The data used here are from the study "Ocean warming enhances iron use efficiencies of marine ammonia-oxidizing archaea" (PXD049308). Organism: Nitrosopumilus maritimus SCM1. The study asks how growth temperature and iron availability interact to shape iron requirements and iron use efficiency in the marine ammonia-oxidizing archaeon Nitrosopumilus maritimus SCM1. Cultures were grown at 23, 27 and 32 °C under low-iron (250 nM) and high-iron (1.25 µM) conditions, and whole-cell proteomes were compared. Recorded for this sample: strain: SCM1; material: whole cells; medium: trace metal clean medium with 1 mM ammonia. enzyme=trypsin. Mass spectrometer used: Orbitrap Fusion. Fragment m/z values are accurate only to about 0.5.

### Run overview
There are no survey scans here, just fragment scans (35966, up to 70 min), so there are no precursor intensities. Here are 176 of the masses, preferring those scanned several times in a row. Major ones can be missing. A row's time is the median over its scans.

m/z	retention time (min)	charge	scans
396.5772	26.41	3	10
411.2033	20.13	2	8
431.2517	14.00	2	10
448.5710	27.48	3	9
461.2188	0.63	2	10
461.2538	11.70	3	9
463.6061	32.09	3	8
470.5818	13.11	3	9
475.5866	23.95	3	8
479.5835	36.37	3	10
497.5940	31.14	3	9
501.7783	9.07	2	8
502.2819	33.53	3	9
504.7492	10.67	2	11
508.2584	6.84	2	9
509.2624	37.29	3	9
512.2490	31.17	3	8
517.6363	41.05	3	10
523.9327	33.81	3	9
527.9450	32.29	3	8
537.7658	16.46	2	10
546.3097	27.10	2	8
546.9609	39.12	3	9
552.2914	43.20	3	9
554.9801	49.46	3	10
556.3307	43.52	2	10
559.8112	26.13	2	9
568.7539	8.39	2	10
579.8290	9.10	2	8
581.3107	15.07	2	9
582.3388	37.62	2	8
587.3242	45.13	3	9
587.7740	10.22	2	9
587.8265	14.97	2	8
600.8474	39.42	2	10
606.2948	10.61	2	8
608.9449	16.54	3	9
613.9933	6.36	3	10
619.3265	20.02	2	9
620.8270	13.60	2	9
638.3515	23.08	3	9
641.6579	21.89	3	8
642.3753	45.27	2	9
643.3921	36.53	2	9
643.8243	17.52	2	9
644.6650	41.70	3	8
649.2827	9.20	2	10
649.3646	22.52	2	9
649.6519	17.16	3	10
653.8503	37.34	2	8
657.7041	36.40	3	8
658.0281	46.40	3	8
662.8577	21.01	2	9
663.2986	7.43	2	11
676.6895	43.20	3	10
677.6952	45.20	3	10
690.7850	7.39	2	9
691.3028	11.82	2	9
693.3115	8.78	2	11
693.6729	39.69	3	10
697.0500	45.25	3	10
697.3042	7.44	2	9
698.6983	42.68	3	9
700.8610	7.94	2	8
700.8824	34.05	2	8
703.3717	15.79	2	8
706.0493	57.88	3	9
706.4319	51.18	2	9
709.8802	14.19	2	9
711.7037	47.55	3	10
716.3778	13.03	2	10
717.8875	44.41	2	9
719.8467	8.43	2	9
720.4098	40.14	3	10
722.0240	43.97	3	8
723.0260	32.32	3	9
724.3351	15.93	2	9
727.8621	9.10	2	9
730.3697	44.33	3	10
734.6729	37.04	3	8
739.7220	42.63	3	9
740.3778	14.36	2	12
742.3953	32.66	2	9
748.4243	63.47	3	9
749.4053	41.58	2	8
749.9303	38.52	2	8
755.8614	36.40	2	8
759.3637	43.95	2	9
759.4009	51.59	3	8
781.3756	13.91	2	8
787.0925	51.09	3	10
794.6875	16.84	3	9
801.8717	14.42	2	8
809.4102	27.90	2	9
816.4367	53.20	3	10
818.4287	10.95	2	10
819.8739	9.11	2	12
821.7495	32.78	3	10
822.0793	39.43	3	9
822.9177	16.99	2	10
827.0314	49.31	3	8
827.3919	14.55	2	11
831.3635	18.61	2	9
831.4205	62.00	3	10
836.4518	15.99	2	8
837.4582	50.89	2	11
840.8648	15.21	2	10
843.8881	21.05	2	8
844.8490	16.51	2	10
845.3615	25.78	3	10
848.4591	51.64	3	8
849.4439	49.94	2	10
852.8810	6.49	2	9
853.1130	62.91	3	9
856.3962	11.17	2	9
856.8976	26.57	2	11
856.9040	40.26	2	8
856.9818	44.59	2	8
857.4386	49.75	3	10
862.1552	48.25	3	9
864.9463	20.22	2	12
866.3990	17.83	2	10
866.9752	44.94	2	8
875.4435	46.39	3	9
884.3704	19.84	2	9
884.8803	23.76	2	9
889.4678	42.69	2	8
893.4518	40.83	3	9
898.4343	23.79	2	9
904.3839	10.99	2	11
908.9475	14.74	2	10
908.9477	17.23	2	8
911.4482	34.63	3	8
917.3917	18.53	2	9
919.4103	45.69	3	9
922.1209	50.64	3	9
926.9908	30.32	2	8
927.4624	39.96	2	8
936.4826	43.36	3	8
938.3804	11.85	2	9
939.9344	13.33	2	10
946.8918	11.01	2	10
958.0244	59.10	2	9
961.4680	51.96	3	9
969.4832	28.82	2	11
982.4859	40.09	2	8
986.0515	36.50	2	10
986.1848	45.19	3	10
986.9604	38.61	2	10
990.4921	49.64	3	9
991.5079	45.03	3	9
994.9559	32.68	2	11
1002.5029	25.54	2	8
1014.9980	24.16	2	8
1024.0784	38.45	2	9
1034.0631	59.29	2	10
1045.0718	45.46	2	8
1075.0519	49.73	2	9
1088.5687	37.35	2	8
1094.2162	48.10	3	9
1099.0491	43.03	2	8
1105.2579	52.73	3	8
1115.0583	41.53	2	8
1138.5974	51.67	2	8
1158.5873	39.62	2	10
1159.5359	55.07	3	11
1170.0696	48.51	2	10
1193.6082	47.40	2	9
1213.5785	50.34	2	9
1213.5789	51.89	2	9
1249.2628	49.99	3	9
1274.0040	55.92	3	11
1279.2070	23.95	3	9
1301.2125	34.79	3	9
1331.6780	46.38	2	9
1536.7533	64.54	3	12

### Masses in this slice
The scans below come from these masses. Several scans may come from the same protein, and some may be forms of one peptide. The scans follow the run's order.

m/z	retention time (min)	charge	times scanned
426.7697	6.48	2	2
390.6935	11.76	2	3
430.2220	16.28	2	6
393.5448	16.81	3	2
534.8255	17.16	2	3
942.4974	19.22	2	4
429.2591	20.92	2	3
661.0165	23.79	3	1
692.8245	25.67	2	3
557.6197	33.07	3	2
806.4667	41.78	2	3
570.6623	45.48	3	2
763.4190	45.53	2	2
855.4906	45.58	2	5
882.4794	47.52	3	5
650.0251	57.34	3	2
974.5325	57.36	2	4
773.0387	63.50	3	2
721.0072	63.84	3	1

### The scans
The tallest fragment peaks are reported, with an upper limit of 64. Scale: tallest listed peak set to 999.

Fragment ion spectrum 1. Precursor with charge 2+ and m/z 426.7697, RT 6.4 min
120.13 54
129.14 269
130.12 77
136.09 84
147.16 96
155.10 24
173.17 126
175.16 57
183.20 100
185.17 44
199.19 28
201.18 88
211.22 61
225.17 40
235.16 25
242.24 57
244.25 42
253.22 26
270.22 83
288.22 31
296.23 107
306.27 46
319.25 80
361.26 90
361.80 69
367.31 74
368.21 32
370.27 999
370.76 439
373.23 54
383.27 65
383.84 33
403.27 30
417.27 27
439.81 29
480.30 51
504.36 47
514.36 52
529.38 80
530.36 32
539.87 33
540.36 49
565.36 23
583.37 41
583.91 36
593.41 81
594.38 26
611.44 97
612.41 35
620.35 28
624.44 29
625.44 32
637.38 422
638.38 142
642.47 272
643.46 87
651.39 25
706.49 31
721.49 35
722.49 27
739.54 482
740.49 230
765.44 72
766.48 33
Proposed sequence: LPLRPEK
Assignment confidence: very high
Assigned peaks:
120.13 54 ?
129.14 269 y1-18
130.12 77 ?
136.09 84 ?
147.16 96 y1
155.10 24 ?
173.17 126 ?
175.16 57 ?
183.20 100 a2
185.17 44 ?
199.19 28 ?
201.18 88 ?
211.22 61 b2
225.17 40 ?
235.16 25 ?
242.24 57 ?
244.25 42 ?
253.22 26 ?
270.22 83 ?
288.22 31 ?
296.23 107 a3
306.27 46 b3-18
319.25 80 ?
361.26 90 y6-18^2
361.80 69 ?
367.31 74 ?
368.21 32 ?
370.27 999 y6^2
370.76 439 ?
373.23 54 y3
383.27 65 ?
383.84 33 ?
403.27 30 ?
417.27 27 ?
439.81 29 ?
480.30 51 b4
504.36 47 ?
514.36 52 ?
529.38 80 y4
530.36 32 y4 13C
539.87 33 ?
540.36 49 ?
565.36 23 ?
583.37 41 ?
583.91 36 ?
593.41 81 ?
594.38 26 ?
611.44 97 ?
612.41 35 ?
620.35 28 ?
624.44 29 y5-18
625.44 32 y5-17
637.38 422 ?
638.38 142 ?
642.47 272 y5
643.46 87 y5 13C
651.39 25 ?
706.49 31 b6
721.49 35 y6-18
722.49 27 ?
739.54 482 y6
740.49 230 y6 13C
765.44 72 ?
766.48 33 ?

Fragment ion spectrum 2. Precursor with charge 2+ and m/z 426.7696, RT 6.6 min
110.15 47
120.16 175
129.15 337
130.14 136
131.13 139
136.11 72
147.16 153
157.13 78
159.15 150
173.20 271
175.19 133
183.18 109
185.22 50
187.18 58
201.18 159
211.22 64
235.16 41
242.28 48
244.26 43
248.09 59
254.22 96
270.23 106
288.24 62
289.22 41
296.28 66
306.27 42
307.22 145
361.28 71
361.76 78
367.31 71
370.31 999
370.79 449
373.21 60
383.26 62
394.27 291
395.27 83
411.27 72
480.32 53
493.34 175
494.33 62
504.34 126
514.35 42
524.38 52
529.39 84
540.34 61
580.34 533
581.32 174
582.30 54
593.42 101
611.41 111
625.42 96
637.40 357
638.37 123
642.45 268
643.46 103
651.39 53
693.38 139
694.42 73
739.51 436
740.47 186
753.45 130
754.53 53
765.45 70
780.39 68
Same precursor as scan 1 and at about the same time. Shared peaks include scan 1's b2, b4, y1, y3, y4, y5, y6 and y6^2.
Proposed sequence: LPLRPEK
Assignment confidence: very high
Assigned peaks:
110.15 47 ?
120.16 175 ?
129.15 337 y1-18
130.14 136 ?
131.13 139 ?
136.11 72 ?
147.16 153 y1
157.13 78 ?
159.15 150 ?
173.20 271 ?
175.19 133 ?
183.18 109 a2
185.22 50 ?
187.18 58 ?
201.18 159 ?
211.22 64 b2
235.16 41 ?
242.28 48 ?
244.26 43 ?
248.09 59 ?
254.22 96 ?
270.23 106 ?
288.24 62 ?
289.22 41 ?
296.28 66 a3
306.27 42 b3-18
307.22 145 ?
361.28 71 ?
361.76 78 ?
367.31 71 ?
370.31 999 y6^2
370.79 449 ?
373.21 60 y3
383.26 62 ?
394.27 291 ?
395.27 83 ?
411.27 72 ?
480.32 53 b4
493.34 175 ?
494.33 62 ?
504.34 126 ?
514.35 42 ?
524.38 52 ?
529.39 84 y4
540.34 61 ?
580.34 533 ?
581.32 174 ?
582.30 54 ?
593.42 101 ?
611.41 111 ?
625.42 96 y5-17
637.40 357 ?
638.37 123 ?
642.45 268 y5
643.46 103 y5 13C
651.39 53 ?
693.38 139 ?
694.42 73 ?
739.51 436 y6
740.47 186 y6 13C
753.45 130 ?
754.53 53 ?
765.45 70 ?
780.39 68 ?

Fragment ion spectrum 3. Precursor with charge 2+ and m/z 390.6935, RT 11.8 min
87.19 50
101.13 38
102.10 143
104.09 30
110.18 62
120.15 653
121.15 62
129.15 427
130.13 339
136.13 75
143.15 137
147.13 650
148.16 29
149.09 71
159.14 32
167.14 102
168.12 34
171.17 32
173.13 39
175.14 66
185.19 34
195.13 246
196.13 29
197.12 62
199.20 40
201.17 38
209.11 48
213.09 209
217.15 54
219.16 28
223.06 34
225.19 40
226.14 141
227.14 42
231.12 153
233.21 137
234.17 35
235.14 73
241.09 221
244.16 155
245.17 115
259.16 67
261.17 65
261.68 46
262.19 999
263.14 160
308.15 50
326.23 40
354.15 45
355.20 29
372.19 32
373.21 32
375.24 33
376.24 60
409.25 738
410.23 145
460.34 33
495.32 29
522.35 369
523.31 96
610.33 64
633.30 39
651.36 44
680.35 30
Proposed sequence: EIDSLFG
Assignment confidence: low
Assigned peaks:
87.19 50 ?
101.13 38 ?
102.10 143 a1
104.09 30 ?
110.18 62 ?
120.15 653 immonium F
121.15 62 ?
129.15 427 ?
130.13 339 ?
136.13 75 ?
143.15 137 ?
147.13 650 ?
148.16 29 ?
149.09 71 ?
159.14 32 ?
167.14 102 ?
168.12 34 ?
171.17 32 ?
173.13 39 ?
175.14 66 ?
185.19 34 ?
195.13 246 ?
196.13 29 ?
197.12 62 ?
199.20 40 ?
201.17 38 ?
209.11 48 ?
213.09 209 ?
217.15 54 ?
219.16 28 ?
223.06 34 y2
225.19 40 b2-18
226.14 141 ?
227.14 42 ?
231.12 153 ?
233.21 137 ?
234.17 35 ?
235.14 73 ?
241.09 221 ?
244.16 155 ?
245.17 115 ?
259.16 67 ?
261.17 65 ?
261.68 46 ?
262.19 999 ?
263.14 160 ?
308.15 50 ?
326.23 40 ?
354.15 45 ?
355.20 29 ?
372.19 32 ?
373.21 32 ?
375.24 33 ?
376.24 60 ?
409.25 738 ?
410.23 145 ?
460.34 33 ?
495.32 29 ?
522.35 369 ?
523.31 96 ?
610.33 64 ?
633.30 39 y6-18
651.36 44 y6
680.35 30 ?

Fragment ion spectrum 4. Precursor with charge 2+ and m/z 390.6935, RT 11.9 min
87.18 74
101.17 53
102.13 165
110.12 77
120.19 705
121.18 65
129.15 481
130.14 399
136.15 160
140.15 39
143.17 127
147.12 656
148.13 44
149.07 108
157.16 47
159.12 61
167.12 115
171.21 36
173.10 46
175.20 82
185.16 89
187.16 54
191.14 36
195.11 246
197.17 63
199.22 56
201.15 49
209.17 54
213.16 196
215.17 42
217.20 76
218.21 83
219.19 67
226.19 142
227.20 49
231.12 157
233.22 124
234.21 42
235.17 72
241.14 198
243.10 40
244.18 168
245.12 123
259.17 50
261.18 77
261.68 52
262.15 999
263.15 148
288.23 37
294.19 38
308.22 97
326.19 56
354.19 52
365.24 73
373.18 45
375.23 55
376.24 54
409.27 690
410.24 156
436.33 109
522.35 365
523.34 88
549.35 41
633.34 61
Proposed sequence: EIDSLFG
Assignment confidence: very low
Assigned peaks:
87.18 74 ?
101.17 53 ?
102.13 165 a1
110.12 77 ?
120.19 705 immonium F
121.18 65 ?
129.15 481 ?
130.14 399 ?
136.15 160 ?
140.15 39 ?
143.17 127 ?
147.12 656 ?
148.13 44 ?
149.07 108 ?
157.16 47 ?
159.12 61 ?
167.12 115 ?
171.21 36 ?
173.10 46 ?
175.20 82 ?
185.16 89 ?
187.16 54 ?
191.14 36 ?
195.11 246 ?
197.17 63 ?
199.22 56 ?
201.15 49 ?
209.17 54 ?
213.16 196 ?
215.17 42 a2
217.20 76 ?
218.21 83 ?
219.19 67 ?
226.19 142 ?
227.20 49 ?
231.12 157 ?
233.22 124 ?
234.21 42 ?
235.17 72 ?
241.14 198 ?
243.10 40 b2
244.18 168 ?
245.12 123 ?
259.17 50 ?
261.18 77 ?
261.68 52 ?
262.15 999 ?
263.15 148 ?
288.23 37 ?
294.19 38 ?
308.22 97 ?
326.19 56 ?
354.19 52 ?
365.24 73 ?
373.18 45 ?
375.23 55 ?
376.24 54 ?
409.27 690 ?
410.24 156 ?
436.33 109 ?
522.35 365 ?
523.34 88 ?
549.35 41 ?
633.34 61 y6-18

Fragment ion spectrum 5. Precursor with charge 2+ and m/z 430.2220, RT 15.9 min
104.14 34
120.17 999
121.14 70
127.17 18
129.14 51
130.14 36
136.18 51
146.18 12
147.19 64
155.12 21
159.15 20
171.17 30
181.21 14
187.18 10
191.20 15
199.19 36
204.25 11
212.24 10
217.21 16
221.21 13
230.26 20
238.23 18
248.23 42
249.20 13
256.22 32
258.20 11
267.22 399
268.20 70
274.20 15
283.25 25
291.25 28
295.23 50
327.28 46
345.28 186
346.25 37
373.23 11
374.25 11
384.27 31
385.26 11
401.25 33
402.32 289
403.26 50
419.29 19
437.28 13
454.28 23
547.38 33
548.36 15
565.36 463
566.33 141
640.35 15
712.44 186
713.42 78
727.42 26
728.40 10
Proposed sequence: FFYGPTK
Assignment confidence: very high
Assigned peaks:
104.14 34 ?
120.17 999 ?
121.14 70 ?
127.17 18 ?
129.14 51 y1-18
130.14 36 ?
136.18 51 immonium Y
146.18 12 ?
147.19 64 y1
155.12 21 ?
159.15 20 ?
171.17 30 ?
181.21 14 ?
187.18 10 ?
191.20 15 ?
199.19 36 ?
204.25 11 ?
212.24 10 ?
217.21 16 ?
221.21 13 ?
230.26 20 y2-18
238.23 18 ?
248.23 42 y2
249.20 13 ?
256.22 32 ?
258.20 11 ?
267.22 399 a2
268.20 70 ?
274.20 15 ?
283.25 25 y5^2
291.25 28 ?
295.23 50 b2
327.28 46 y3-18
345.28 186 y3
346.25 37 ?
373.23 11 ?
374.25 11 ?
384.27 31 y4-18
385.26 11 ?
401.25 33 ?
402.32 289 y4
403.26 50 y4 13C
419.29 19 ?
437.28 13 ?
454.28 23 ?
547.38 33 y5-18
548.36 15 ?
565.36 463 y5
566.33 141 y5 13C
640.35 15 ?
712.44 186 y6
713.42 78 b6
727.42 26 ?
728.40 10 ?

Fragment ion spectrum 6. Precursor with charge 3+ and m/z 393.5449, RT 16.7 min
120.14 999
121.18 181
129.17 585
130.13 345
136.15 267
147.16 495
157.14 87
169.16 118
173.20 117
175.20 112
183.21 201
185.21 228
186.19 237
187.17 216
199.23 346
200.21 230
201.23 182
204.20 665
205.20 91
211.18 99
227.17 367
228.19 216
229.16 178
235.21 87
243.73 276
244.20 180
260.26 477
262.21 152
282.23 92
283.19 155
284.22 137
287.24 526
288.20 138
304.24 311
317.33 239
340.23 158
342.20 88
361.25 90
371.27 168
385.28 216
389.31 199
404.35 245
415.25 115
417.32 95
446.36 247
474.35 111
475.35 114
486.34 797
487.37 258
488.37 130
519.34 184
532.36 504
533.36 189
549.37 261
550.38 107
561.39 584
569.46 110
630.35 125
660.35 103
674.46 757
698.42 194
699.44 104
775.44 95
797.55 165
Proposed sequence: FRLDQDSLGK
Assignment confidence: very high
Assigned peaks:
120.14 999 immonium F
121.18 181 ?
129.17 585 y1-18
130.13 345 ?
136.15 267 ?
147.16 495 y1
157.14 87 ?
169.16 118 ?
173.20 117 ?
175.20 112 ?
183.21 201 ?
185.21 228 ?
186.19 237 y2-18
187.17 216 ?
199.23 346 ?
200.21 230 ?
201.23 182 ?
204.20 665 y2
205.20 91 ?
211.18 99 ?
227.17 367 ?
228.19 216 ?
229.16 178 ?
235.21 87 ?
243.73 276 ?
244.20 180 ?
260.26 477 y5^2
262.21 152 ?
282.23 92 ?
283.19 155 ?
284.22 137 ?
287.24 526 b2-17
288.20 138 ?
304.24 311 b2
317.33 239 y3
340.23 158 ?
342.20 88 ?
361.25 90 ?
371.27 168 ?
385.28 216 ?
389.31 199 a3
404.35 245 y4
415.25 115 ?
417.32 95 b3
446.36 247 ?
474.35 111 ?
475.35 114 ?
486.34 797 ?
487.37 258 ?
488.37 130 ?
519.34 184 y5
532.36 504 b4
533.36 189 b4 13C
549.37 261 ?
550.38 107 ?
561.39 584 ?
569.46 110 ?
630.35 125 ?
660.35 103 b5
674.46 757 ?
698.42 194 ?
699.44 104 ?
775.44 95 b6
797.55 165 ?

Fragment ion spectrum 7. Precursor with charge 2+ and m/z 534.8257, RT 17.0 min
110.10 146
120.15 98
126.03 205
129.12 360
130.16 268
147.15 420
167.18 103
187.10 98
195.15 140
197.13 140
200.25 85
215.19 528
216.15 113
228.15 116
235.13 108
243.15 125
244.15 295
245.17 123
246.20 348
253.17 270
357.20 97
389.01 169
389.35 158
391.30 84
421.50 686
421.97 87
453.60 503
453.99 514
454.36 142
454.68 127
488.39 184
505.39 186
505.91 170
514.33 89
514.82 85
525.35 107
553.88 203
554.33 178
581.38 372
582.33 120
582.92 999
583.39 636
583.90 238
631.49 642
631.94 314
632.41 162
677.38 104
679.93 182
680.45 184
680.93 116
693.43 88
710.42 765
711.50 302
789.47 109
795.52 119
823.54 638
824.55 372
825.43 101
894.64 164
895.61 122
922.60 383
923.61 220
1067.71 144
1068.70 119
Proposed sequence: RVPIDEIVK
Assignment confidence: very high
Assigned peaks:
110.10 146 ?
120.15 98 ?
126.03 205 ?
129.12 360 a1
130.16 268 ?
147.15 420 y1
167.18 103 ?
187.10 98 ?
195.15 140 ?
197.13 140 ?
200.25 85 ?
215.19 528 ?
216.15 113 ?
228.15 116 a2 or y2-18
235.13 108 ?
243.15 125 ?
244.15 295 ?
245.17 123 ?
246.20 348 y2
253.17 270 ?
357.20 97 ?
389.01 169 ?
389.35 158 ?
391.30 84 ?
421.50 686 ?
421.97 87 ?
453.60 503 ?
453.99 514 ?
454.36 142 ?
454.68 127 ?
488.39 184 y4
505.39 186 ?
505.91 170 ?
514.33 89 ?
514.82 85 ?
525.35 107 ?
553.88 203 ?
554.33 178 ?
581.38 372 b5
582.33 120 b5 13C
582.92 999 ?
583.39 636 ?
583.90 238 ?
631.49 642 ?
631.94 314 ?
632.41 162 ?
677.38 104 ?
679.93 182 ?
680.45 184 ?
680.93 116 ?
693.43 88 b6-17
710.42 765 b6
711.50 302 b6 13C
789.47 109 ?
795.52 119 y7-18 or a7
823.54 638 b7
824.55 372 b7 13C
825.43 101 ?
894.64 164 ?
895.61 122 ?
922.60 383 b8
923.61 220 b8 13C
1067.71 144 ?
1068.70 119 ?

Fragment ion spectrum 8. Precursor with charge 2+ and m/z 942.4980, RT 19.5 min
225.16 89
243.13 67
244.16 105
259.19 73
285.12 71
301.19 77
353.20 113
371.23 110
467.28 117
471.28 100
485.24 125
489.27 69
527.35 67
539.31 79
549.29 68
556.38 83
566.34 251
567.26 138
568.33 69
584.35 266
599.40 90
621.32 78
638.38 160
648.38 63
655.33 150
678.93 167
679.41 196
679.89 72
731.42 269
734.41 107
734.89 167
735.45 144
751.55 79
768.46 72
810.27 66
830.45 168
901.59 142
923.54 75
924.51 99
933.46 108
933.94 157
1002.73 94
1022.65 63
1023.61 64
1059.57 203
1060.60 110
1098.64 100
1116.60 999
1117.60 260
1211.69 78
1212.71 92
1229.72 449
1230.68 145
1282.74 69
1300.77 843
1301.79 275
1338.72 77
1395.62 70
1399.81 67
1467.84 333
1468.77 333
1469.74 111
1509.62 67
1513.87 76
Proposed sequence: ELQNVALGGTAVGSGANTPK
Assignment confidence: very high
Assigned peaks:
225.16 89 b2-18
243.13 67 b2
244.16 105 y2
259.19 73 ?
285.12 71 ?
301.19 77 ?
353.20 113 b3-18
371.23 110 b3
467.28 117 b4-18
471.28 100 ?
485.24 125 b4
489.27 69 ?
527.35 67 ?
539.31 79 ?
549.29 68 ?
556.38 83 a5
566.34 251 b5-18
567.26 138 ?
568.33 69 ?
584.35 266 b5
599.40 90 ?
621.32 78 ?
638.38 160 b6-17
648.38 63 ?
655.33 150 b6
678.93 167 ?
679.41 196 ?
679.89 72 ?
731.42 269 y8
734.41 107 ?
734.89 167 ?
735.45 144 ?
751.55 79 b7-17
768.46 72 b7
810.27 66 ?
830.45 168 y9
901.59 142 y10
923.54 75 ?
924.51 99 ?
933.46 108 precursor-18^2
933.94 157 ?
1002.73 94 y11
1022.65 63 ?
1023.61 64 ?
1059.57 203 y12
1060.60 110 y12 13C
1098.64 100 y13-18
1116.60 999 y13
1117.60 260 y13 13C
1211.69 78 y14-18
1212.71 92 y14-17
1229.72 449 y14
1230.68 145 y14 13C
1282.74 69 y15-18
1300.77 843 y15
1301.79 275 y15 13C
1338.72 77 ?
1395.62 70 ?
1399.81 67 y16
1467.84 333 ?
1468.77 333 ?
1469.74 111 ?
1509.62 67 ?
1513.87 76 y17

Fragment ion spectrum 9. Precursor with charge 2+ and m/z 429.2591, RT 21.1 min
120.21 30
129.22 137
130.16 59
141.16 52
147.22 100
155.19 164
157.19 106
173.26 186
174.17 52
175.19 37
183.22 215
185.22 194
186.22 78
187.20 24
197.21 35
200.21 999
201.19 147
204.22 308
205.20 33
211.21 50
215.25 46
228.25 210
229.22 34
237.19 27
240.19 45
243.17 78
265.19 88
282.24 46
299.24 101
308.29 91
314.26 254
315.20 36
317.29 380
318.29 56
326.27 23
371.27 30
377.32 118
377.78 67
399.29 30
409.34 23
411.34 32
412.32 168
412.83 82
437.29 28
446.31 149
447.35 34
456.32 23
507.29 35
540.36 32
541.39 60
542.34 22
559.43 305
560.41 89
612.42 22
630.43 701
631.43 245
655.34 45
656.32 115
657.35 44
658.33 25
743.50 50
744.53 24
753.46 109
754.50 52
Proposed sequence: NLALEIGK
Assignment confidence: very high
Assigned peaks:
120.21 30 ?
129.22 137 y1-18
130.16 59 ?
141.16 52 ?
147.22 100 y1
155.19 164 ?
157.19 106 ?
173.26 186 ?
174.17 52 ?
175.19 37 ?
183.22 215 ?
185.22 194 ?
186.22 78 ?
187.20 24 ?
197.21 35 ?
200.21 999 a2
201.19 147 ?
204.22 308 y2
205.20 33 ?
211.21 50 b2-17
215.25 46 ?
228.25 210 b2
229.22 34 ?
237.19 27 ?
240.19 45 ?
243.17 78 ?
265.19 88 ?
282.24 46 b3-17
299.24 101 b3
308.29 91 ?
314.26 254 ?
315.20 36 ?
317.29 380 y3
318.29 56 ?
326.27 23 ?
371.27 30 ?
377.32 118 ?
377.78 67 ?
399.29 30 ?
409.34 23 ?
411.34 32 ?
412.32 168 b4
412.83 82 ?
437.29 28 ?
446.31 149 y4
447.35 34 y4 13C
456.32 23 ?
507.29 35 ?
540.36 32 ?
541.39 60 ?
542.34 22 ?
559.43 305 y5
560.41 89 y5 13C
612.42 22 y6-18
630.43 701 y6
631.43 245 y6 13C
655.34 45 ?
656.32 115 ?
657.35 44 ?
658.33 25 ?
743.50 50 y7
744.53 24 y7 13C
753.46 109 ?
754.50 52 ?

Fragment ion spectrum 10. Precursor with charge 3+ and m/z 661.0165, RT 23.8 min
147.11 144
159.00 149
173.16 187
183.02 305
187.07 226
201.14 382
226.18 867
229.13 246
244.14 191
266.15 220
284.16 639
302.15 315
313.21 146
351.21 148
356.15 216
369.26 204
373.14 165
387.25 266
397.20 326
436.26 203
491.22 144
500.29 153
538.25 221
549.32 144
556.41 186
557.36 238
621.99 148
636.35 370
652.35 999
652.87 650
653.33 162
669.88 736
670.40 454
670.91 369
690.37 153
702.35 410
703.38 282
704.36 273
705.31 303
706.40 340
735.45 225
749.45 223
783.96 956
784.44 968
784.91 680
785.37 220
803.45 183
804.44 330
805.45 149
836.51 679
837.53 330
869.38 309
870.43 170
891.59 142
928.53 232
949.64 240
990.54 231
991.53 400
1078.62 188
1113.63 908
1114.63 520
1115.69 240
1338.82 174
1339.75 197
Proposed sequence: EATLPMPKPVTNPSEIEK
Assignment confidence: high
Assigned peaks:
147.11 144 y1
159.00 149 ?
173.16 187 a2
183.02 305 b2-18
187.07 226 ?
201.14 382 b2
226.18 867 ?
229.13 246 ?
244.14 191 ?
266.15 220 ?
284.16 639 b3-18
302.15 315 b3
313.21 146 ?
351.21 148 ?
356.15 216 ?
369.26 204 ?
373.14 165 ?
387.25 266 a4
397.20 326 b4-18
436.26 203 ?
491.22 144 ?
500.29 153 ?
538.25 221 ?
549.32 144 ?
556.41 186 ?
557.36 238 y10^2
621.99 148 ?
636.35 370 ?
652.35 999 ?
652.87 650 ?
653.33 162 ?
669.88 736 y12^2
670.40 454 ?
670.91 369 ?
690.37 153 ?
702.35 410 y6
703.38 282 ?
704.36 273 ?
705.31 303 ?
706.40 340 ?
735.45 225 y13^2
749.45 223 ?
783.96 956 y14^2
784.44 968 ?
784.91 680 ?
785.37 220 ?
803.45 183 ?
804.44 330 ?
805.45 149 ?
836.51 679 ?
837.53 330 ?
869.38 309 ?
870.43 170 ?
891.59 142 ?
928.53 232 ?
949.64 240 ?
990.54 231 ?
991.53 400 ?
1078.62 188 ?
1113.63 908 y10
1114.63 520 y10 13C
1115.69 240 ?
1338.82 174 y12
1339.75 197 ?

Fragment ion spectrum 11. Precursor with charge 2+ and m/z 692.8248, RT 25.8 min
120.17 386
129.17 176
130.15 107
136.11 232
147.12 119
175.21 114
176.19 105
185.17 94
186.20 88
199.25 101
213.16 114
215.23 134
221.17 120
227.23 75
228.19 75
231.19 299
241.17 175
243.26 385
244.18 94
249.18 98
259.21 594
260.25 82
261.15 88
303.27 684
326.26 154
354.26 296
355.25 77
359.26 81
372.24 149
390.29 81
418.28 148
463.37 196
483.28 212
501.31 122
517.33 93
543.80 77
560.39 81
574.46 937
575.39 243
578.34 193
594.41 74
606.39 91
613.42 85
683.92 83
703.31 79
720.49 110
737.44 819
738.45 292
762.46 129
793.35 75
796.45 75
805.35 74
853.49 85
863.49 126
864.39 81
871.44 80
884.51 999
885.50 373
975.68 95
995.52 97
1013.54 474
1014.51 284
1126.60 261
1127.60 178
Proposed sequence: EELEFYGVDQR
Assignment confidence: very high
Assigned peaks:
120.17 386 immonium F
129.17 176 ?
130.15 107 ?
136.11 232 immonium Y
147.12 119 ?
175.21 114 y1
176.19 105 ?
185.17 94 ?
186.20 88 ?
199.25 101 ?
213.16 114 ?
215.23 134 ?
221.17 120 ?
227.23 75 ?
228.19 75 ?
231.19 299 a2
241.17 175 b2-18
243.26 385 ?
244.18 94 ?
249.18 98 ?
259.21 594 b2
260.25 82 ?
261.15 88 ?
303.27 684 y2
326.26 154 ?
354.26 296 b3-18
355.25 77 ?
359.26 81 ?
372.24 149 b3
390.29 81 ?
418.28 148 y3
463.37 196 ?
483.28 212 b4-18
501.31 122 b4
517.33 93 y4
543.80 77 ?
560.39 81 ?
574.46 937 y5
575.39 243 y5 13C
578.34 193 ?
594.41 74 ?
606.39 91 ?
613.42 85 ?
683.92 83 precursor-18^2
703.31 79 ?
720.49 110 ?
737.44 819 y6
738.45 292 y6 13C
762.46 129 ?
793.35 75 b6-18
796.45 75 ?
805.35 74 ?
853.49 85 ?
863.49 126 ?
864.39 81 ?
871.44 80 ?
884.51 999 y7
885.50 373 y7 13C
975.68 95 ?
995.52 97 y8-18
1013.54 474 y8
1014.51 284 y8 13C
1126.60 261 y9
1127.60 178 y9 13C

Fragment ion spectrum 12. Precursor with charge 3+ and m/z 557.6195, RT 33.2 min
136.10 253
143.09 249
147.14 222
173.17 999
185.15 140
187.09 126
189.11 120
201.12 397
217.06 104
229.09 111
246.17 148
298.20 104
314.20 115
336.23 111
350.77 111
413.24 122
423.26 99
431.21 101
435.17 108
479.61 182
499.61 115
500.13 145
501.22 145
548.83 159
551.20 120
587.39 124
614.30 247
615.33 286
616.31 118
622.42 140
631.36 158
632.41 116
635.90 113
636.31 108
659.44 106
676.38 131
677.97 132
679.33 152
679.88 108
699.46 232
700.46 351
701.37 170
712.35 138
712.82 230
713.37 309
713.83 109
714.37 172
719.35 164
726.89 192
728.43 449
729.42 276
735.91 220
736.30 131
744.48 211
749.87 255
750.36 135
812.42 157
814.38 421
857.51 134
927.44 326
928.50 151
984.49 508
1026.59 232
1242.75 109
Proposed sequence: TVLDSEVDVVLC(cam)GHK
Assignment confidence: very high
Assigned peaks:
136.10 253 ?
143.09 249 ?
147.14 222 y1
173.17 999 a2
185.15 140 ?
187.09 126 ?
189.11 120 ?
201.12 397 b2
217.06 104 ?
229.09 111 ?
246.17 148 ?
298.20 104 ?
314.20 115 b3
336.23 111 ?
350.77 111 ?
413.24 122 ?
423.26 99 ?
431.21 101 ?
435.17 108 ?
479.61 182 ?
499.61 115 ?
500.13 145 ?
501.22 145 y4
548.83 159 ?
551.20 120 ?
587.39 124 ?
614.30 247 y5
615.33 286 ?
616.31 118 ?
622.42 140 ?
631.36 158 ?
632.41 116 ?
635.90 113 ?
636.31 108 ?
659.44 106 ?
676.38 131 ?
677.97 132 ?
679.33 152 y12^2
679.88 108 ?
699.46 232 ?
700.46 351 ?
701.37 170 ?
712.35 138 ?
712.82 230 ?
713.37 309 y6
713.83 109 ?
714.37 172 ?
719.35 164 ?
726.89 192 ?
728.43 449 ?
729.42 276 ?
735.91 220 y13^2
736.30 131 ?
744.48 211 b7
749.87 255 ?
750.36 135 ?
812.42 157 y7
814.38 421 ?
857.51 134 ?
927.44 326 y8
928.50 151 y8 13C
984.49 508 ?
1026.59 232 y9
1242.75 109 y11

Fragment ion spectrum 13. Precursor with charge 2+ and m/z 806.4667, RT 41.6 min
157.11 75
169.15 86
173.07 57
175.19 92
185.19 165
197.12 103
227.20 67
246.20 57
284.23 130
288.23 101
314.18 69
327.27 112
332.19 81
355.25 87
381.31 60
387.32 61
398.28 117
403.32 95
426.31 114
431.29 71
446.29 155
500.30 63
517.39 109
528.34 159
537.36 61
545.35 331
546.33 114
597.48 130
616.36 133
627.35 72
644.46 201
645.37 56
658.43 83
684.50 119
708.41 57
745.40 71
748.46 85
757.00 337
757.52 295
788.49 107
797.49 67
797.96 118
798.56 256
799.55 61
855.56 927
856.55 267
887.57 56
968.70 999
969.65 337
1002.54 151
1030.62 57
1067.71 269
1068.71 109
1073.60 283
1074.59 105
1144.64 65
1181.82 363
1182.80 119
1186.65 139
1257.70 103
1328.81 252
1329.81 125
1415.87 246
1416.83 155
Proposed sequence: VPSFNVIGNSPLVLR
Assignment confidence: very high
Assigned peaks:
157.11 75 y1-18
169.15 86 a2
173.07 57 ?
175.19 92 y1
185.19 165 ?
197.12 103 b2
227.20 67 ?
246.20 57 ?
284.23 130 b3
288.23 101 y2
314.18 69 ?
327.27 112 ?
332.19 81 ?
355.25 87 ?
381.31 60 ?
387.32 61 y3
398.28 117 ?
403.32 95 a4
426.31 114 ?
431.29 71 b4
446.29 155 ?
500.30 63 y4
517.39 109 a5
528.34 159 b5-17
537.36 61 ?
545.35 331 b5
546.33 114 b5 13C
597.48 130 y5
616.36 133 a6
627.35 72 b6-17
644.46 201 b6
645.37 56 b6 13C
658.43 83 ?
684.50 119 y6
708.41 57 y13^2
745.40 71 ?
748.46 85 ?
757.00 337 y14^2
757.52 295 b7
788.49 107 ?
797.49 67 ?
797.96 118 ?
798.56 256 y7
799.55 61 y7 13C
855.56 927 y8
856.55 267 y8 13C
887.57 56 ?
968.70 999 y9
969.65 337 y9 13C
1002.54 151 ?
1030.62 57 ?
1067.71 269 y10
1068.71 109 y10 13C
1073.60 283 ?
1074.59 105 ?
1144.64 65 ?
1181.82 363 y11
1182.80 119 y11 13C
1186.65 139 ?
1257.70 103 ?
1328.81 252 y12
1329.81 125 y12 13C
1415.87 246 y13
1416.83 155 y13 13C

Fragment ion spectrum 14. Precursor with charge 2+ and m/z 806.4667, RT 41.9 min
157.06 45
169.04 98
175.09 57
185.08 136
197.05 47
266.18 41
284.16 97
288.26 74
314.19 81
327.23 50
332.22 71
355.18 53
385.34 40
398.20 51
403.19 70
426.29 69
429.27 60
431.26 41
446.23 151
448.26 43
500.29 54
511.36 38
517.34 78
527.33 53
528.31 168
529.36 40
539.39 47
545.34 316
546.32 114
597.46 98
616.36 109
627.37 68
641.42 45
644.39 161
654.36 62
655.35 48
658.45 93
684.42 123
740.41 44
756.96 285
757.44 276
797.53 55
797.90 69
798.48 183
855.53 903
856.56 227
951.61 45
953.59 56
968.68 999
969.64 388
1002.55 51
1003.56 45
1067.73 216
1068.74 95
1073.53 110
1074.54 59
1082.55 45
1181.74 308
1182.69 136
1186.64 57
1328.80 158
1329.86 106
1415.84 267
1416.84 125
The same precursor as scan 13 and at about the same time. Recurring here: scan 13's y7, y8, y9, y10, y11, y12, y13 and y14^2.
Proposed sequence: VPSFNVIGNSPLVLR
Assignment confidence: very high
Assigned peaks:
157.06 45 y1-18
169.04 98 a2
175.09 57 y1
185.08 136 ?
197.05 47 b2
266.18 41 b3-18
284.16 97 b3
288.26 74 y2
314.19 81 ?
327.23 50 ?
332.22 71 ?
355.18 53 ?
385.34 40 ?
398.20 51 ?
403.19 70 a4
426.29 69 ?
429.27 60 ?
431.26 41 b4
446.23 151 ?
448.26 43 ?
500.29 54 y4
511.36 38 ?
517.34 78 a5
527.33 53 b5-18
528.31 168 b5-17
529.36 40 b5-17 13C
539.39 47 ?
545.34 316 b5
546.32 114 b5 13C
597.46 98 y5
616.36 109 a6
627.37 68 b6-17
641.42 45 ?
644.39 161 b6
654.36 62 ?
655.35 48 ?
658.45 93 ?
684.42 123 y6
740.41 44 b7-17
756.96 285 y14^2
757.44 276 b7
797.53 55 ?
797.90 69 ?
798.48 183 y7
855.53 903 y8
856.56 227 y8 13C
951.61 45 y9-17
953.59 56 ?
968.68 999 y9
969.64 388 y9 13C
1002.55 51 ?
1003.56 45 ?
1067.73 216 y10
1068.74 95 y10 13C
1073.53 110 ?
1074.54 59 ?
1082.55 45 ?
1181.74 308 y11
1182.69 136 y11 13C
1186.64 57 ?
1328.80 158 y12
1329.86 106 y12 13C
1415.84 267 y13
1416.84 125 y13 13C

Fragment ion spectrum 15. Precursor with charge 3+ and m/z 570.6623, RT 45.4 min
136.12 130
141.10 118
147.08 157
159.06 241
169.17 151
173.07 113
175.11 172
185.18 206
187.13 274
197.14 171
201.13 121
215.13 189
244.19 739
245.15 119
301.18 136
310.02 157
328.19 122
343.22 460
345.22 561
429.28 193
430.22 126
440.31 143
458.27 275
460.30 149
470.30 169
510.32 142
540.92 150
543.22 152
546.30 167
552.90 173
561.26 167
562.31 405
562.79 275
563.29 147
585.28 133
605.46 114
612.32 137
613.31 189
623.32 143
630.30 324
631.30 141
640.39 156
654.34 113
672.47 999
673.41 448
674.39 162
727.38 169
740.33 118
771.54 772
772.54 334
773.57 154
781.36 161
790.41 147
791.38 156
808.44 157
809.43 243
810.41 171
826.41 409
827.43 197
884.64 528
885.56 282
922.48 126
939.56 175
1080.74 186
Proposed sequence: ADIENSPVIVTLLTPK
Assignment confidence: very high
Assigned peaks:
136.12 130 ?
141.10 118 ?
147.08 157 y1
159.06 241 a2
169.17 151 ?
173.07 113 ?
175.11 172 ?
185.18 206 ?
187.13 274 b2
197.14 171 ?
201.13 121 ?
215.13 189 ?
244.19 739 y2
245.15 119 ?
301.18 136 ?
310.02 157 ?
328.19 122 y3-17
343.22 460 ?
345.22 561 y3
429.28 193 b4
430.22 126 ?
440.31 143 y4-18
458.27 275 y4
460.30 149 ?
470.30 169 b9^2
510.32 142 ?
540.92 150 y10^2
543.22 152 b5
546.30 167 ?
552.90 173 ?
561.26 167 ?
562.31 405 ?
562.79 275 ?
563.29 147 ?
585.28 133 ?
605.46 114 ?
612.32 137 b6-18
613.31 189 b6-17
623.32 143 ?
630.30 324 b6
631.30 141 b6 13C
640.39 156 ?
654.34 113 ?
672.47 999 y6
673.41 448 y6 13C
674.39 162 ?
727.38 169 b7
740.33 118 ?
771.54 772 y7
772.54 334 y7 13C
773.57 154 ?
781.36 161 ?
790.41 147 ?
791.38 156 ?
808.44 157 b8-18
809.43 243 ?
810.41 171 ?
826.41 409 b8
827.43 197 b8 13C
884.64 528 y8
885.56 282 y8 13C
922.48 126 ?
939.56 175 b9
1080.74 186 y10

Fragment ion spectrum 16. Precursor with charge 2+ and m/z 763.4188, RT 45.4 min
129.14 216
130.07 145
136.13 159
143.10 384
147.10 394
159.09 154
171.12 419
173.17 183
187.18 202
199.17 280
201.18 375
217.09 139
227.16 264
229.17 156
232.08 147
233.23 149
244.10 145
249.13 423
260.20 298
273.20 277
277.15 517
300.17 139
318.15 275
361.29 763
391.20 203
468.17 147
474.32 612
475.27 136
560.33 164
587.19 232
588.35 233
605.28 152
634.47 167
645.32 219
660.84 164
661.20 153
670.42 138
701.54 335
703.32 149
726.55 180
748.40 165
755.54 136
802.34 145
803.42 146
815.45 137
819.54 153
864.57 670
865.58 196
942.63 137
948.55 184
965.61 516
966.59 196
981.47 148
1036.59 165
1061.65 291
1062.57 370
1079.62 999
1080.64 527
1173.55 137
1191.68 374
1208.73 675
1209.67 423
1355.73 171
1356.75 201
Proposed sequence: GLFENTYNILTIK
Assignment confidence: very high
Assigned peaks:
129.14 216 y1-18
130.07 145 ?
136.13 159 immonium Y
143.10 384 a2
147.10 394 y1
159.09 154 ?
171.12 419 b2
173.17 183 ?
187.18 202 ?
199.17 280 ?
201.18 375 ?
217.09 139 ?
227.16 264 ?
229.17 156 ?
232.08 147 ?
233.23 149 ?
244.10 145 ?
249.13 423 ?
260.20 298 y2
273.20 277 ?
277.15 517 ?
300.17 139 b3-18
318.15 275 b3
361.29 763 y3
391.20 203 ?
468.17 147 ?
474.32 612 y4
475.27 136 y4 13C
560.33 164 ?
587.19 232 ?
588.35 233 ?
605.28 152 ?
634.47 167 ?
645.32 219 b6-17
660.84 164 ?
661.20 153 ?
670.42 138 ?
701.54 335 y6
703.32 149 ?
726.55 180 ?
748.40 165 ?
755.54 136 ?
802.34 145 ?
803.42 146 ?
815.45 137 ?
819.54 153 ?
864.57 670 y7
865.58 196 y7 13C
942.63 137 ?
948.55 184 y8-17
965.61 516 y8
966.59 196 y8 13C
981.47 148 ?
1036.59 165 ?
1061.65 291 y9-18
1062.57 370 y9-17
1079.62 999 y9
1080.64 527 y9 13C
1173.55 137 ?
1191.68 374 y10-17
1208.73 675 y10
1209.67 423 y10 13C
1355.73 171 y11
1356.75 201 ?

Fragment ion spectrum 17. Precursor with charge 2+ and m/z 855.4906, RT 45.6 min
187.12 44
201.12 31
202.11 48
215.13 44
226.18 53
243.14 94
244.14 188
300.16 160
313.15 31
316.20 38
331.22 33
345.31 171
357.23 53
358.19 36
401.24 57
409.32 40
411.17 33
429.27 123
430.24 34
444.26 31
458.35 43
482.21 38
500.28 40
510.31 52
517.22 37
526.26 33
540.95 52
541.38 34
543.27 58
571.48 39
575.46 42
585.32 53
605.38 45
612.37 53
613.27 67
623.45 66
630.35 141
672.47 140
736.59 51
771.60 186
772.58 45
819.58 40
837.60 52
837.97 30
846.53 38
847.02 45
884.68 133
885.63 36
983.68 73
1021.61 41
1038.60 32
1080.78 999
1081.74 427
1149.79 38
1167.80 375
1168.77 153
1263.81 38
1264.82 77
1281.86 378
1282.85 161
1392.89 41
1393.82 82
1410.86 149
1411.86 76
The same neutral mass as scan 15, in a different charge state and at about the same time. Recurring here: scan 15's y2, y3, y4, y6, y7, y8, y10 and y10^2.
Proposed sequence: ADIENSPVIVTLLTPK
Assignment confidence: very high
Assigned peaks:
187.12 44 b2
201.12 31 ?
202.11 48 ?
215.13 44 ?
226.18 53 y2-18
243.14 94 ?
244.14 188 y2
300.16 160 b3
313.15 31 ?
316.20 38 ?
331.22 33 ?
345.31 171 y3
357.23 53 ?
358.19 36 ?
401.24 57 a4
409.32 40 ?
411.17 33 b4-18
429.27 123 b4
430.24 34 b4 13C
444.26 31 ?
458.35 43 y4
482.21 38 ?
500.28 40 ?
510.31 52 ?
517.22 37 ?
526.26 33 b5-17
540.95 52 y10^2
541.38 34 ?
543.27 58 b5
571.48 39 y5
575.46 42 ?
585.32 53 ?
605.38 45 ?
612.37 53 b6-18
613.27 67 b6-17
623.45 66 ?
630.35 141 b6
672.47 140 y6
736.59 51 ?
771.60 186 y7
772.58 45 y7 13C
819.58 40 ?
837.60 52 ?
837.97 30 ?
846.53 38 precursor-18^2
847.02 45 ?
884.68 133 y8
885.63 36 y8 13C
983.68 73 y9
1021.61 41 b10-17
1038.60 32 b10
1080.78 999 y10
1081.74 427 y10 13C
1149.79 38 y11-18
1167.80 375 y11
1168.77 153 y11 13C
1263.81 38 y12-18
1264.82 77 y12-17
1281.86 378 y12
1282.85 161 y12 13C
1392.89 41 y13-18
1393.82 82 y13-17
1410.86 149 y13
1411.86 76 y13 13C

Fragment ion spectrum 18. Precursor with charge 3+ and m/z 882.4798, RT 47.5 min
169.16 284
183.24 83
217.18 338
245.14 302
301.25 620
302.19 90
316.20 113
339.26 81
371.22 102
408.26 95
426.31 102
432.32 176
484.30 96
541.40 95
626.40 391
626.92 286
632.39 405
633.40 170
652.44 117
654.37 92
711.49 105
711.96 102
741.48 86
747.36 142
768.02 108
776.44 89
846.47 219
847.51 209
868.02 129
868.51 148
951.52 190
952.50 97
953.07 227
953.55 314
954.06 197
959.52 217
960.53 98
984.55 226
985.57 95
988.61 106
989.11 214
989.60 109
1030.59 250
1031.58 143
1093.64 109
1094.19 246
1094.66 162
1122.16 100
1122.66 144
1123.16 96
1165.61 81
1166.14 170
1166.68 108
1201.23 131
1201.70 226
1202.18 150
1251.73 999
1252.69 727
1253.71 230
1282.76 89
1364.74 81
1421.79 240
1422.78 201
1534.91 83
Proposed sequence: LMASGPIAGLAEIGIPAVHAGSSIMPGK
Assignment confidence: very high
Assigned peaks:
169.16 284 ?
183.24 83 ?
217.18 338 a2
245.14 302 b2
301.25 620 y3
302.19 90 ?
316.20 113 b3
339.26 81 ?
371.22 102 ?
408.26 95 ?
426.31 102 ?
432.32 176 y4
484.30 96 ?
541.40 95 ?
626.40 391 y13^2
626.92 286 ?
632.39 405 y6
633.40 170 y6 13C
652.44 117 b7-18
654.37 92 ?
711.49 105 y15^2
711.96 102 ?
741.48 86 b8
747.36 142 ?
768.02 108 y16^2
776.44 89 y8
846.47 219 ?
847.51 209 y9
868.02 129 y18^2
868.51 148 ?
951.52 190 ?
952.50 97 ?
953.07 227 y20^2
953.55 314 ?
954.06 197 ?
959.52 217 ?
960.53 98 ?
984.55 226 y10
985.57 95 y10 13C
988.61 106 y21^2
989.11 214 ?
989.60 109 ?
1030.59 250 ?
1031.58 143 ?
1093.64 109 y23^2 or b12-18
1094.19 246 ?
1094.66 162 ?
1122.16 100 y24^2
1122.66 144 ?
1123.16 96 ?
1165.61 81 y25^2
1166.14 170 ?
1166.68 108 ?
1201.23 131 y26^2
1201.70 226 ?
1202.18 150 ?
1251.73 999 y13
1252.69 727 y13 13C
1253.71 230 ?
1282.76 89 ?
1364.74 81 y14
1421.79 240 y15
1422.78 201 y15 13C
1534.91 83 y16

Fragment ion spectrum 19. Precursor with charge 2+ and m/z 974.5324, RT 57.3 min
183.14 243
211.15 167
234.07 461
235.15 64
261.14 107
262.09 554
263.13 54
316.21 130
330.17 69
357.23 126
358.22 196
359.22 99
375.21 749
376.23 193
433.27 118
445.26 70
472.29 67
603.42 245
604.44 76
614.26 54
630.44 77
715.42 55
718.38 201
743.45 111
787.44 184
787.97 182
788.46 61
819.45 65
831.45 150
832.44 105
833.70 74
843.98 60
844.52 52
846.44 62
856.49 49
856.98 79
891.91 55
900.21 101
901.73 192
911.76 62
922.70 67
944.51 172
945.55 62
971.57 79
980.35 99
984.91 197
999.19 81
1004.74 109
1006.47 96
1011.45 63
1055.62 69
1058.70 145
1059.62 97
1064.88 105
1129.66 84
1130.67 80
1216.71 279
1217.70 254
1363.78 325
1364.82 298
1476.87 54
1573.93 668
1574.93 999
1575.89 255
Proposed sequence: NFLPIFSANLIDGLTANK
Assignment confidence: very high
Assigned peaks:
183.14 243 ?
211.15 167 ?
234.07 461 a2
235.15 64 ?
261.14 107 y2
262.09 554 b2
263.13 54 ?
316.21 130 ?
330.17 69 ?
357.23 126 b3-18
358.22 196 b3-17
359.22 99 ?
375.21 749 b3
376.23 193 b3 13C
433.27 118 y4
445.26 70 ?
472.29 67 b4
603.42 245 y6
604.44 76 y6 13C
614.26 54 ?
630.44 77 ?
715.42 55 b6-17
718.38 201 y7
743.45 111 ?
787.44 184 y15^2
787.97 182 ?
788.46 61 ?
819.45 65 b7
831.45 150 y8
832.44 105 ?
833.70 74 ?
843.98 60 y16^2
844.52 52 ?
846.44 62 ?
856.49 49 ?
856.98 79 ?
891.91 55 ?
900.21 101 ?
901.73 192 ?
911.76 62 ?
922.70 67 ?
944.51 172 y9
945.55 62 y9 13C
971.57 79 ?
980.35 99 ?
984.91 197 ?
999.19 81 ?
1004.74 109 ?
1006.47 96 ?
1011.45 63 ?
1055.62 69 ?
1058.70 145 y10
1059.62 97 y10 13C
1064.88 105 ?
1129.66 84 y11
1130.67 80 ?
1216.71 279 y12
1217.70 254 y12 13C
1363.78 325 y13
1364.82 298 y13 13C
1476.87 54 y14
1573.93 668 y15
1574.93 999 ?
1575.89 255 ?

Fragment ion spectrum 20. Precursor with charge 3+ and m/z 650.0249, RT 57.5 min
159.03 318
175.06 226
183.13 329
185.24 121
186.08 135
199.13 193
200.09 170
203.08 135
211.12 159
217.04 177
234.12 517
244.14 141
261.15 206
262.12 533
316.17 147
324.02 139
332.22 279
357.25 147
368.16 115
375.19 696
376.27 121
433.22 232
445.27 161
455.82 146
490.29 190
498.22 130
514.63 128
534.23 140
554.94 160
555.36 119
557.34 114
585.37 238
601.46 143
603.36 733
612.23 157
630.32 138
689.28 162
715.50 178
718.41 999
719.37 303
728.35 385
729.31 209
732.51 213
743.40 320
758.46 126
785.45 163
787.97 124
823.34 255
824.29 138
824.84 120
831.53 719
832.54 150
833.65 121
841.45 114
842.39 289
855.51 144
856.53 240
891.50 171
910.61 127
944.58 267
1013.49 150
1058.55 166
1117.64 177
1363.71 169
The same neutral mass as scan 19, in a different charge state and at about the same time. The peaks in common include that scan's y2, y4, y6, y7, y8, y9, y10 and y13.
Proposed sequence: NFLPIFSANLIDGLTANK
Assignment confidence: very high
Assigned peaks:
159.03 318 ?
175.06 226 ?
183.13 329 ?
185.24 121 ?
186.08 135 ?
199.13 193 ?
200.09 170 ?
203.08 135 ?
211.12 159 ?
217.04 177 ?
234.12 517 a2
244.14 141 b2-18 or y2-17
261.15 206 y2
262.12 533 b2
316.17 147 ?
324.02 139 ?
332.22 279 y3
357.25 147 b3-18
368.16 115 ?
375.19 696 b3
376.27 121 b3 13C
433.22 232 y4
445.27 161 ?
455.82 146 ?
490.29 190 ?
498.22 130 ?
514.63 128 ?
534.23 140 ?
554.94 160 ?
555.36 119 ?
557.34 114 ?
585.37 238 b5
601.46 143 ?
603.36 733 y6
612.23 157 ?
630.32 138 ?
689.28 162 ?
715.50 178 b6-17
718.41 999 y7
719.37 303 y7 13C
728.35 385 ?
729.31 209 ?
732.51 213 b6
743.40 320 ?
758.46 126 b14^2
785.45 163 ?
787.97 124 ?
823.34 255 ?
824.29 138 ?
824.84 120 ?
831.53 719 y8
832.54 150 y8 13C
833.65 121 ?
841.45 114 ?
842.39 289 ?
855.51 144 ?
856.53 240 ?
891.50 171 ?
910.61 127 ?
944.58 267 y9
1013.49 150 ?
1058.55 166 y10
1117.64 177 b10
1363.71 169 y13

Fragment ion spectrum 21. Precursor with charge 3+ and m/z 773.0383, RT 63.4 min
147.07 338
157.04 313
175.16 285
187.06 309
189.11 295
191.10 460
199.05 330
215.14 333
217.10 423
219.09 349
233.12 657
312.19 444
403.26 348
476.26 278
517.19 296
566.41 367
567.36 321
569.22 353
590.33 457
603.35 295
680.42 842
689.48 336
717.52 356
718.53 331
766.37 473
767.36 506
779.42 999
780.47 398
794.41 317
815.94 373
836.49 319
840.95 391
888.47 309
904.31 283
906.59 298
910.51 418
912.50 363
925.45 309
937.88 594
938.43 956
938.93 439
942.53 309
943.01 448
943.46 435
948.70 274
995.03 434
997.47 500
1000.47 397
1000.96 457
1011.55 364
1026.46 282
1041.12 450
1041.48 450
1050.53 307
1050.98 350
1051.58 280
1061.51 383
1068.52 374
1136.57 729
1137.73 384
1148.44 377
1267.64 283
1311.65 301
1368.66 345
Proposed sequence: ESLLDEVYTMGENFVEASKR
Assignment confidence: very high
Assigned peaks:
147.07 338 ?
157.04 313 ?
175.16 285 y1
187.06 309 ?
189.11 295 a2
191.10 460 ?
199.05 330 ?
215.14 333 ?
217.10 423 b2
219.09 349 ?
233.12 657 ?
312.19 444 ?
403.26 348 ?
476.26 278 y8^2
517.19 296 ?
566.41 367 ?
567.36 321 ?
569.22 353 y10^2
590.33 457 y5
603.35 295 ?
680.42 842 ?
689.48 336 y6
717.52 356 ?
718.53 331 ?
766.37 473 y13^2
767.36 506 precursor-18^3
779.42 999 ?
780.47 398 ?
794.41 317 ?
815.94 373 y14^2
836.49 319 y7
840.95 391 ?
888.47 309 ?
904.31 283 ?
906.59 298 ?
910.51 418 ?
912.50 363 ?
925.45 309 ?
937.88 594 ?
938.43 956 y16^2
938.93 439 ?
942.53 309 ?
943.01 448 ?
943.46 435 ?
948.70 274 ?
995.03 434 ?
997.47 500 ?
1000.47 397 ?
1000.96 457 ?
1011.55 364 ?
1026.46 282 ?
1041.12 450 ?
1041.48 450 ?
1050.53 307 b9
1050.98 350 y18^2
1051.58 280 ?
1061.51 383 ?
1068.52 374 ?
1136.57 729 y10
1137.73 384 y10 13C
1148.44 377 ?
1267.64 283 y11
1311.65 301 ?
1368.66 345 y12

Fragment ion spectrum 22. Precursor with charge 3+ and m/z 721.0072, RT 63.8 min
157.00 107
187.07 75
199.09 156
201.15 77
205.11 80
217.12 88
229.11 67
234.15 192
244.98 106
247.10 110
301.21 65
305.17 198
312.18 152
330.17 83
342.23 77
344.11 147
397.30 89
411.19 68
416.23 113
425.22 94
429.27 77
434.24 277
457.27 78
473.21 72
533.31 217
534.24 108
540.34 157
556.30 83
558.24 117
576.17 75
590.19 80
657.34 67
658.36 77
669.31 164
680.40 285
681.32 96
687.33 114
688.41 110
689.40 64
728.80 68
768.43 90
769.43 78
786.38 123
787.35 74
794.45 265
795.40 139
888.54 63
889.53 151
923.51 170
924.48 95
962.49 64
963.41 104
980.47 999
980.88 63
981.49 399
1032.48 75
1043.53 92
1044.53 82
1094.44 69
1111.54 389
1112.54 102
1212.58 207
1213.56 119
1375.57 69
Relative to scan 21, the neutral mass is about 156.09 Da lighter. The peaks in common include scan 21's b2. Shifted by that mass: scan 21's y5 to 434.24 (y4 here), y6 to 533.31 (y5 here), y7 to 680.40 (y6 here), y10 to 980.47 (y9 here), y11 to 1111.54 (y10 here).
Proposed sequence: ESLLDEVYTMGENFVEASK
Assignment confidence: very high
Assigned peaks:
157.00 107 ?
187.07 75 ?
199.09 156 b2-18
201.15 77 ?
205.11 80 ?
217.12 88 b2
229.11 67 ?
234.15 192 y2
244.98 106 ?
247.10 110 ?
301.21 65 ?
305.17 198 y3
312.18 152 b3-18
330.17 83 b3
342.23 77 ?
344.11 147 ?
397.30 89 ?
411.19 68 ?
416.23 113 y4-18
425.22 94 b4-18
429.27 77 ?
434.24 277 y4
457.27 78 ?
473.21 72 ?
533.31 217 y5
534.24 108 ?
540.34 157 b5-18
556.30 83 y10^2
558.24 117 b5
576.17 75 ?
590.19 80 ?
657.34 67 ?
658.36 77 ?
669.31 164 b6-18
680.40 285 y6
681.32 96 y6 13C
687.33 114 b6
688.41 110 ?
689.40 64 ?
728.80 68 ?
768.43 90 b7-18
769.43 78 ?
786.38 123 b7
787.35 74 b7 13C
794.45 265 y7
795.40 139 y7 13C
888.54 63 ?
889.53 151 ?
923.51 170 y8
924.48 95 y8 13C
962.49 64 y9-18
963.41 104 y9-17
980.47 999 y9
980.88 63 ?
981.49 399 ?
1032.48 75 b9-18
1043.53 92 ?
1044.53 82 ?
1094.44 69 y10-17
1111.54 389 y10
1112.54 102 y10 13C
1212.58 207 y11
1213.56 119 y11 13C
1375.57 69 y12

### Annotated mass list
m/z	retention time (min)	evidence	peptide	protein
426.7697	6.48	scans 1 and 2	LPLRPEK	Fumarate lyase (A9A1H7)
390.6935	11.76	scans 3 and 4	EIDSLFG (only a guess)	Fumarate lyase (A9A1H7), if the peptide is right
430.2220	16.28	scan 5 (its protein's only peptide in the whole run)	FFYGPTK	Uncharacterized protein (A9A446) (rests on one peptide)
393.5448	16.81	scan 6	FRLDQDSLGK	Fumarate lyase (A9A1H7)
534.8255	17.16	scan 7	RVPIDEIVK	Metallophosphoesterase (A9A2N5)
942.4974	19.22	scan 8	ELQNVALGGTAVGSGANTPK	Fumarate lyase (A9A1H7)
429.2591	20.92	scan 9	NLALEIGK	Fumarate lyase (A9A1H7)
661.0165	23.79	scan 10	EATLPMPKPVTNPSEIEK	purP
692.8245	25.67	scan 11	EELEFYGVDQR	purP
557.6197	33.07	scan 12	TVLDSEVDVVLC(cam)GHK	Metallophosphoesterase (A9A2N5)
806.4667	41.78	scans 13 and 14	VPSFNVIGNSPLVLR	purP
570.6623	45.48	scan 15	ADIENSPVIVTLLTPK	Fumarate lyase (A9A1H7)
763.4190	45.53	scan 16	GLFENTYNILTIK	Metallophosphoesterase (A9A2N5)
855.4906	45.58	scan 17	ADIENSPVIVTLLTPK	Fumarate lyase (A9A1H7)
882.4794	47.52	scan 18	LMASGPIAGLAEIGIPAVHAGSSIMPGK	Fumarate lyase (A9A1H7)
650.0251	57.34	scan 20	NFLPIFSANLIDGLTANK	Fumarate lyase (A9A1H7)
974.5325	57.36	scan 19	NFLPIFSANLIDGLTANK	Fumarate lyase (A9A1H7)
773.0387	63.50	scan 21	ESLLDEVYTMGENFVEASKR	purP
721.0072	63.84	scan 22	ESLLDEVYTMGENFVEASK	purP

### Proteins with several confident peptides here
- Scans 1, 2, 6, 8, 9, 15, 17, 18, 19 and 20: 7 peptides of Fumarate lyase (Nmar_1260, A9A1H7). These scans cover residues 3-12, 219-238, 254-260, 281-288, 295-322, 376-393 and 398-413 of its 453 residues. Scans 3 and 4 may belong here too.
- Scans 7, 12 and 16: 3 peptides of Metallophosphoesterase (Nmar_1378, A9A2N5). These scans cover residues 165-179, 205-217 and 232-240 of its 252 residues.
- Scans 10, 11, 13, 14, 21 and 22: 5 peptides of 5-formaminoimidazole-4-carboxamide-1-(beta)-D-ribofuranosyl 5'-monophosphate synthetase (purP, A9A1D3). These scans cover residues 116-133, 198-208 and 230-264 of its 341 residues.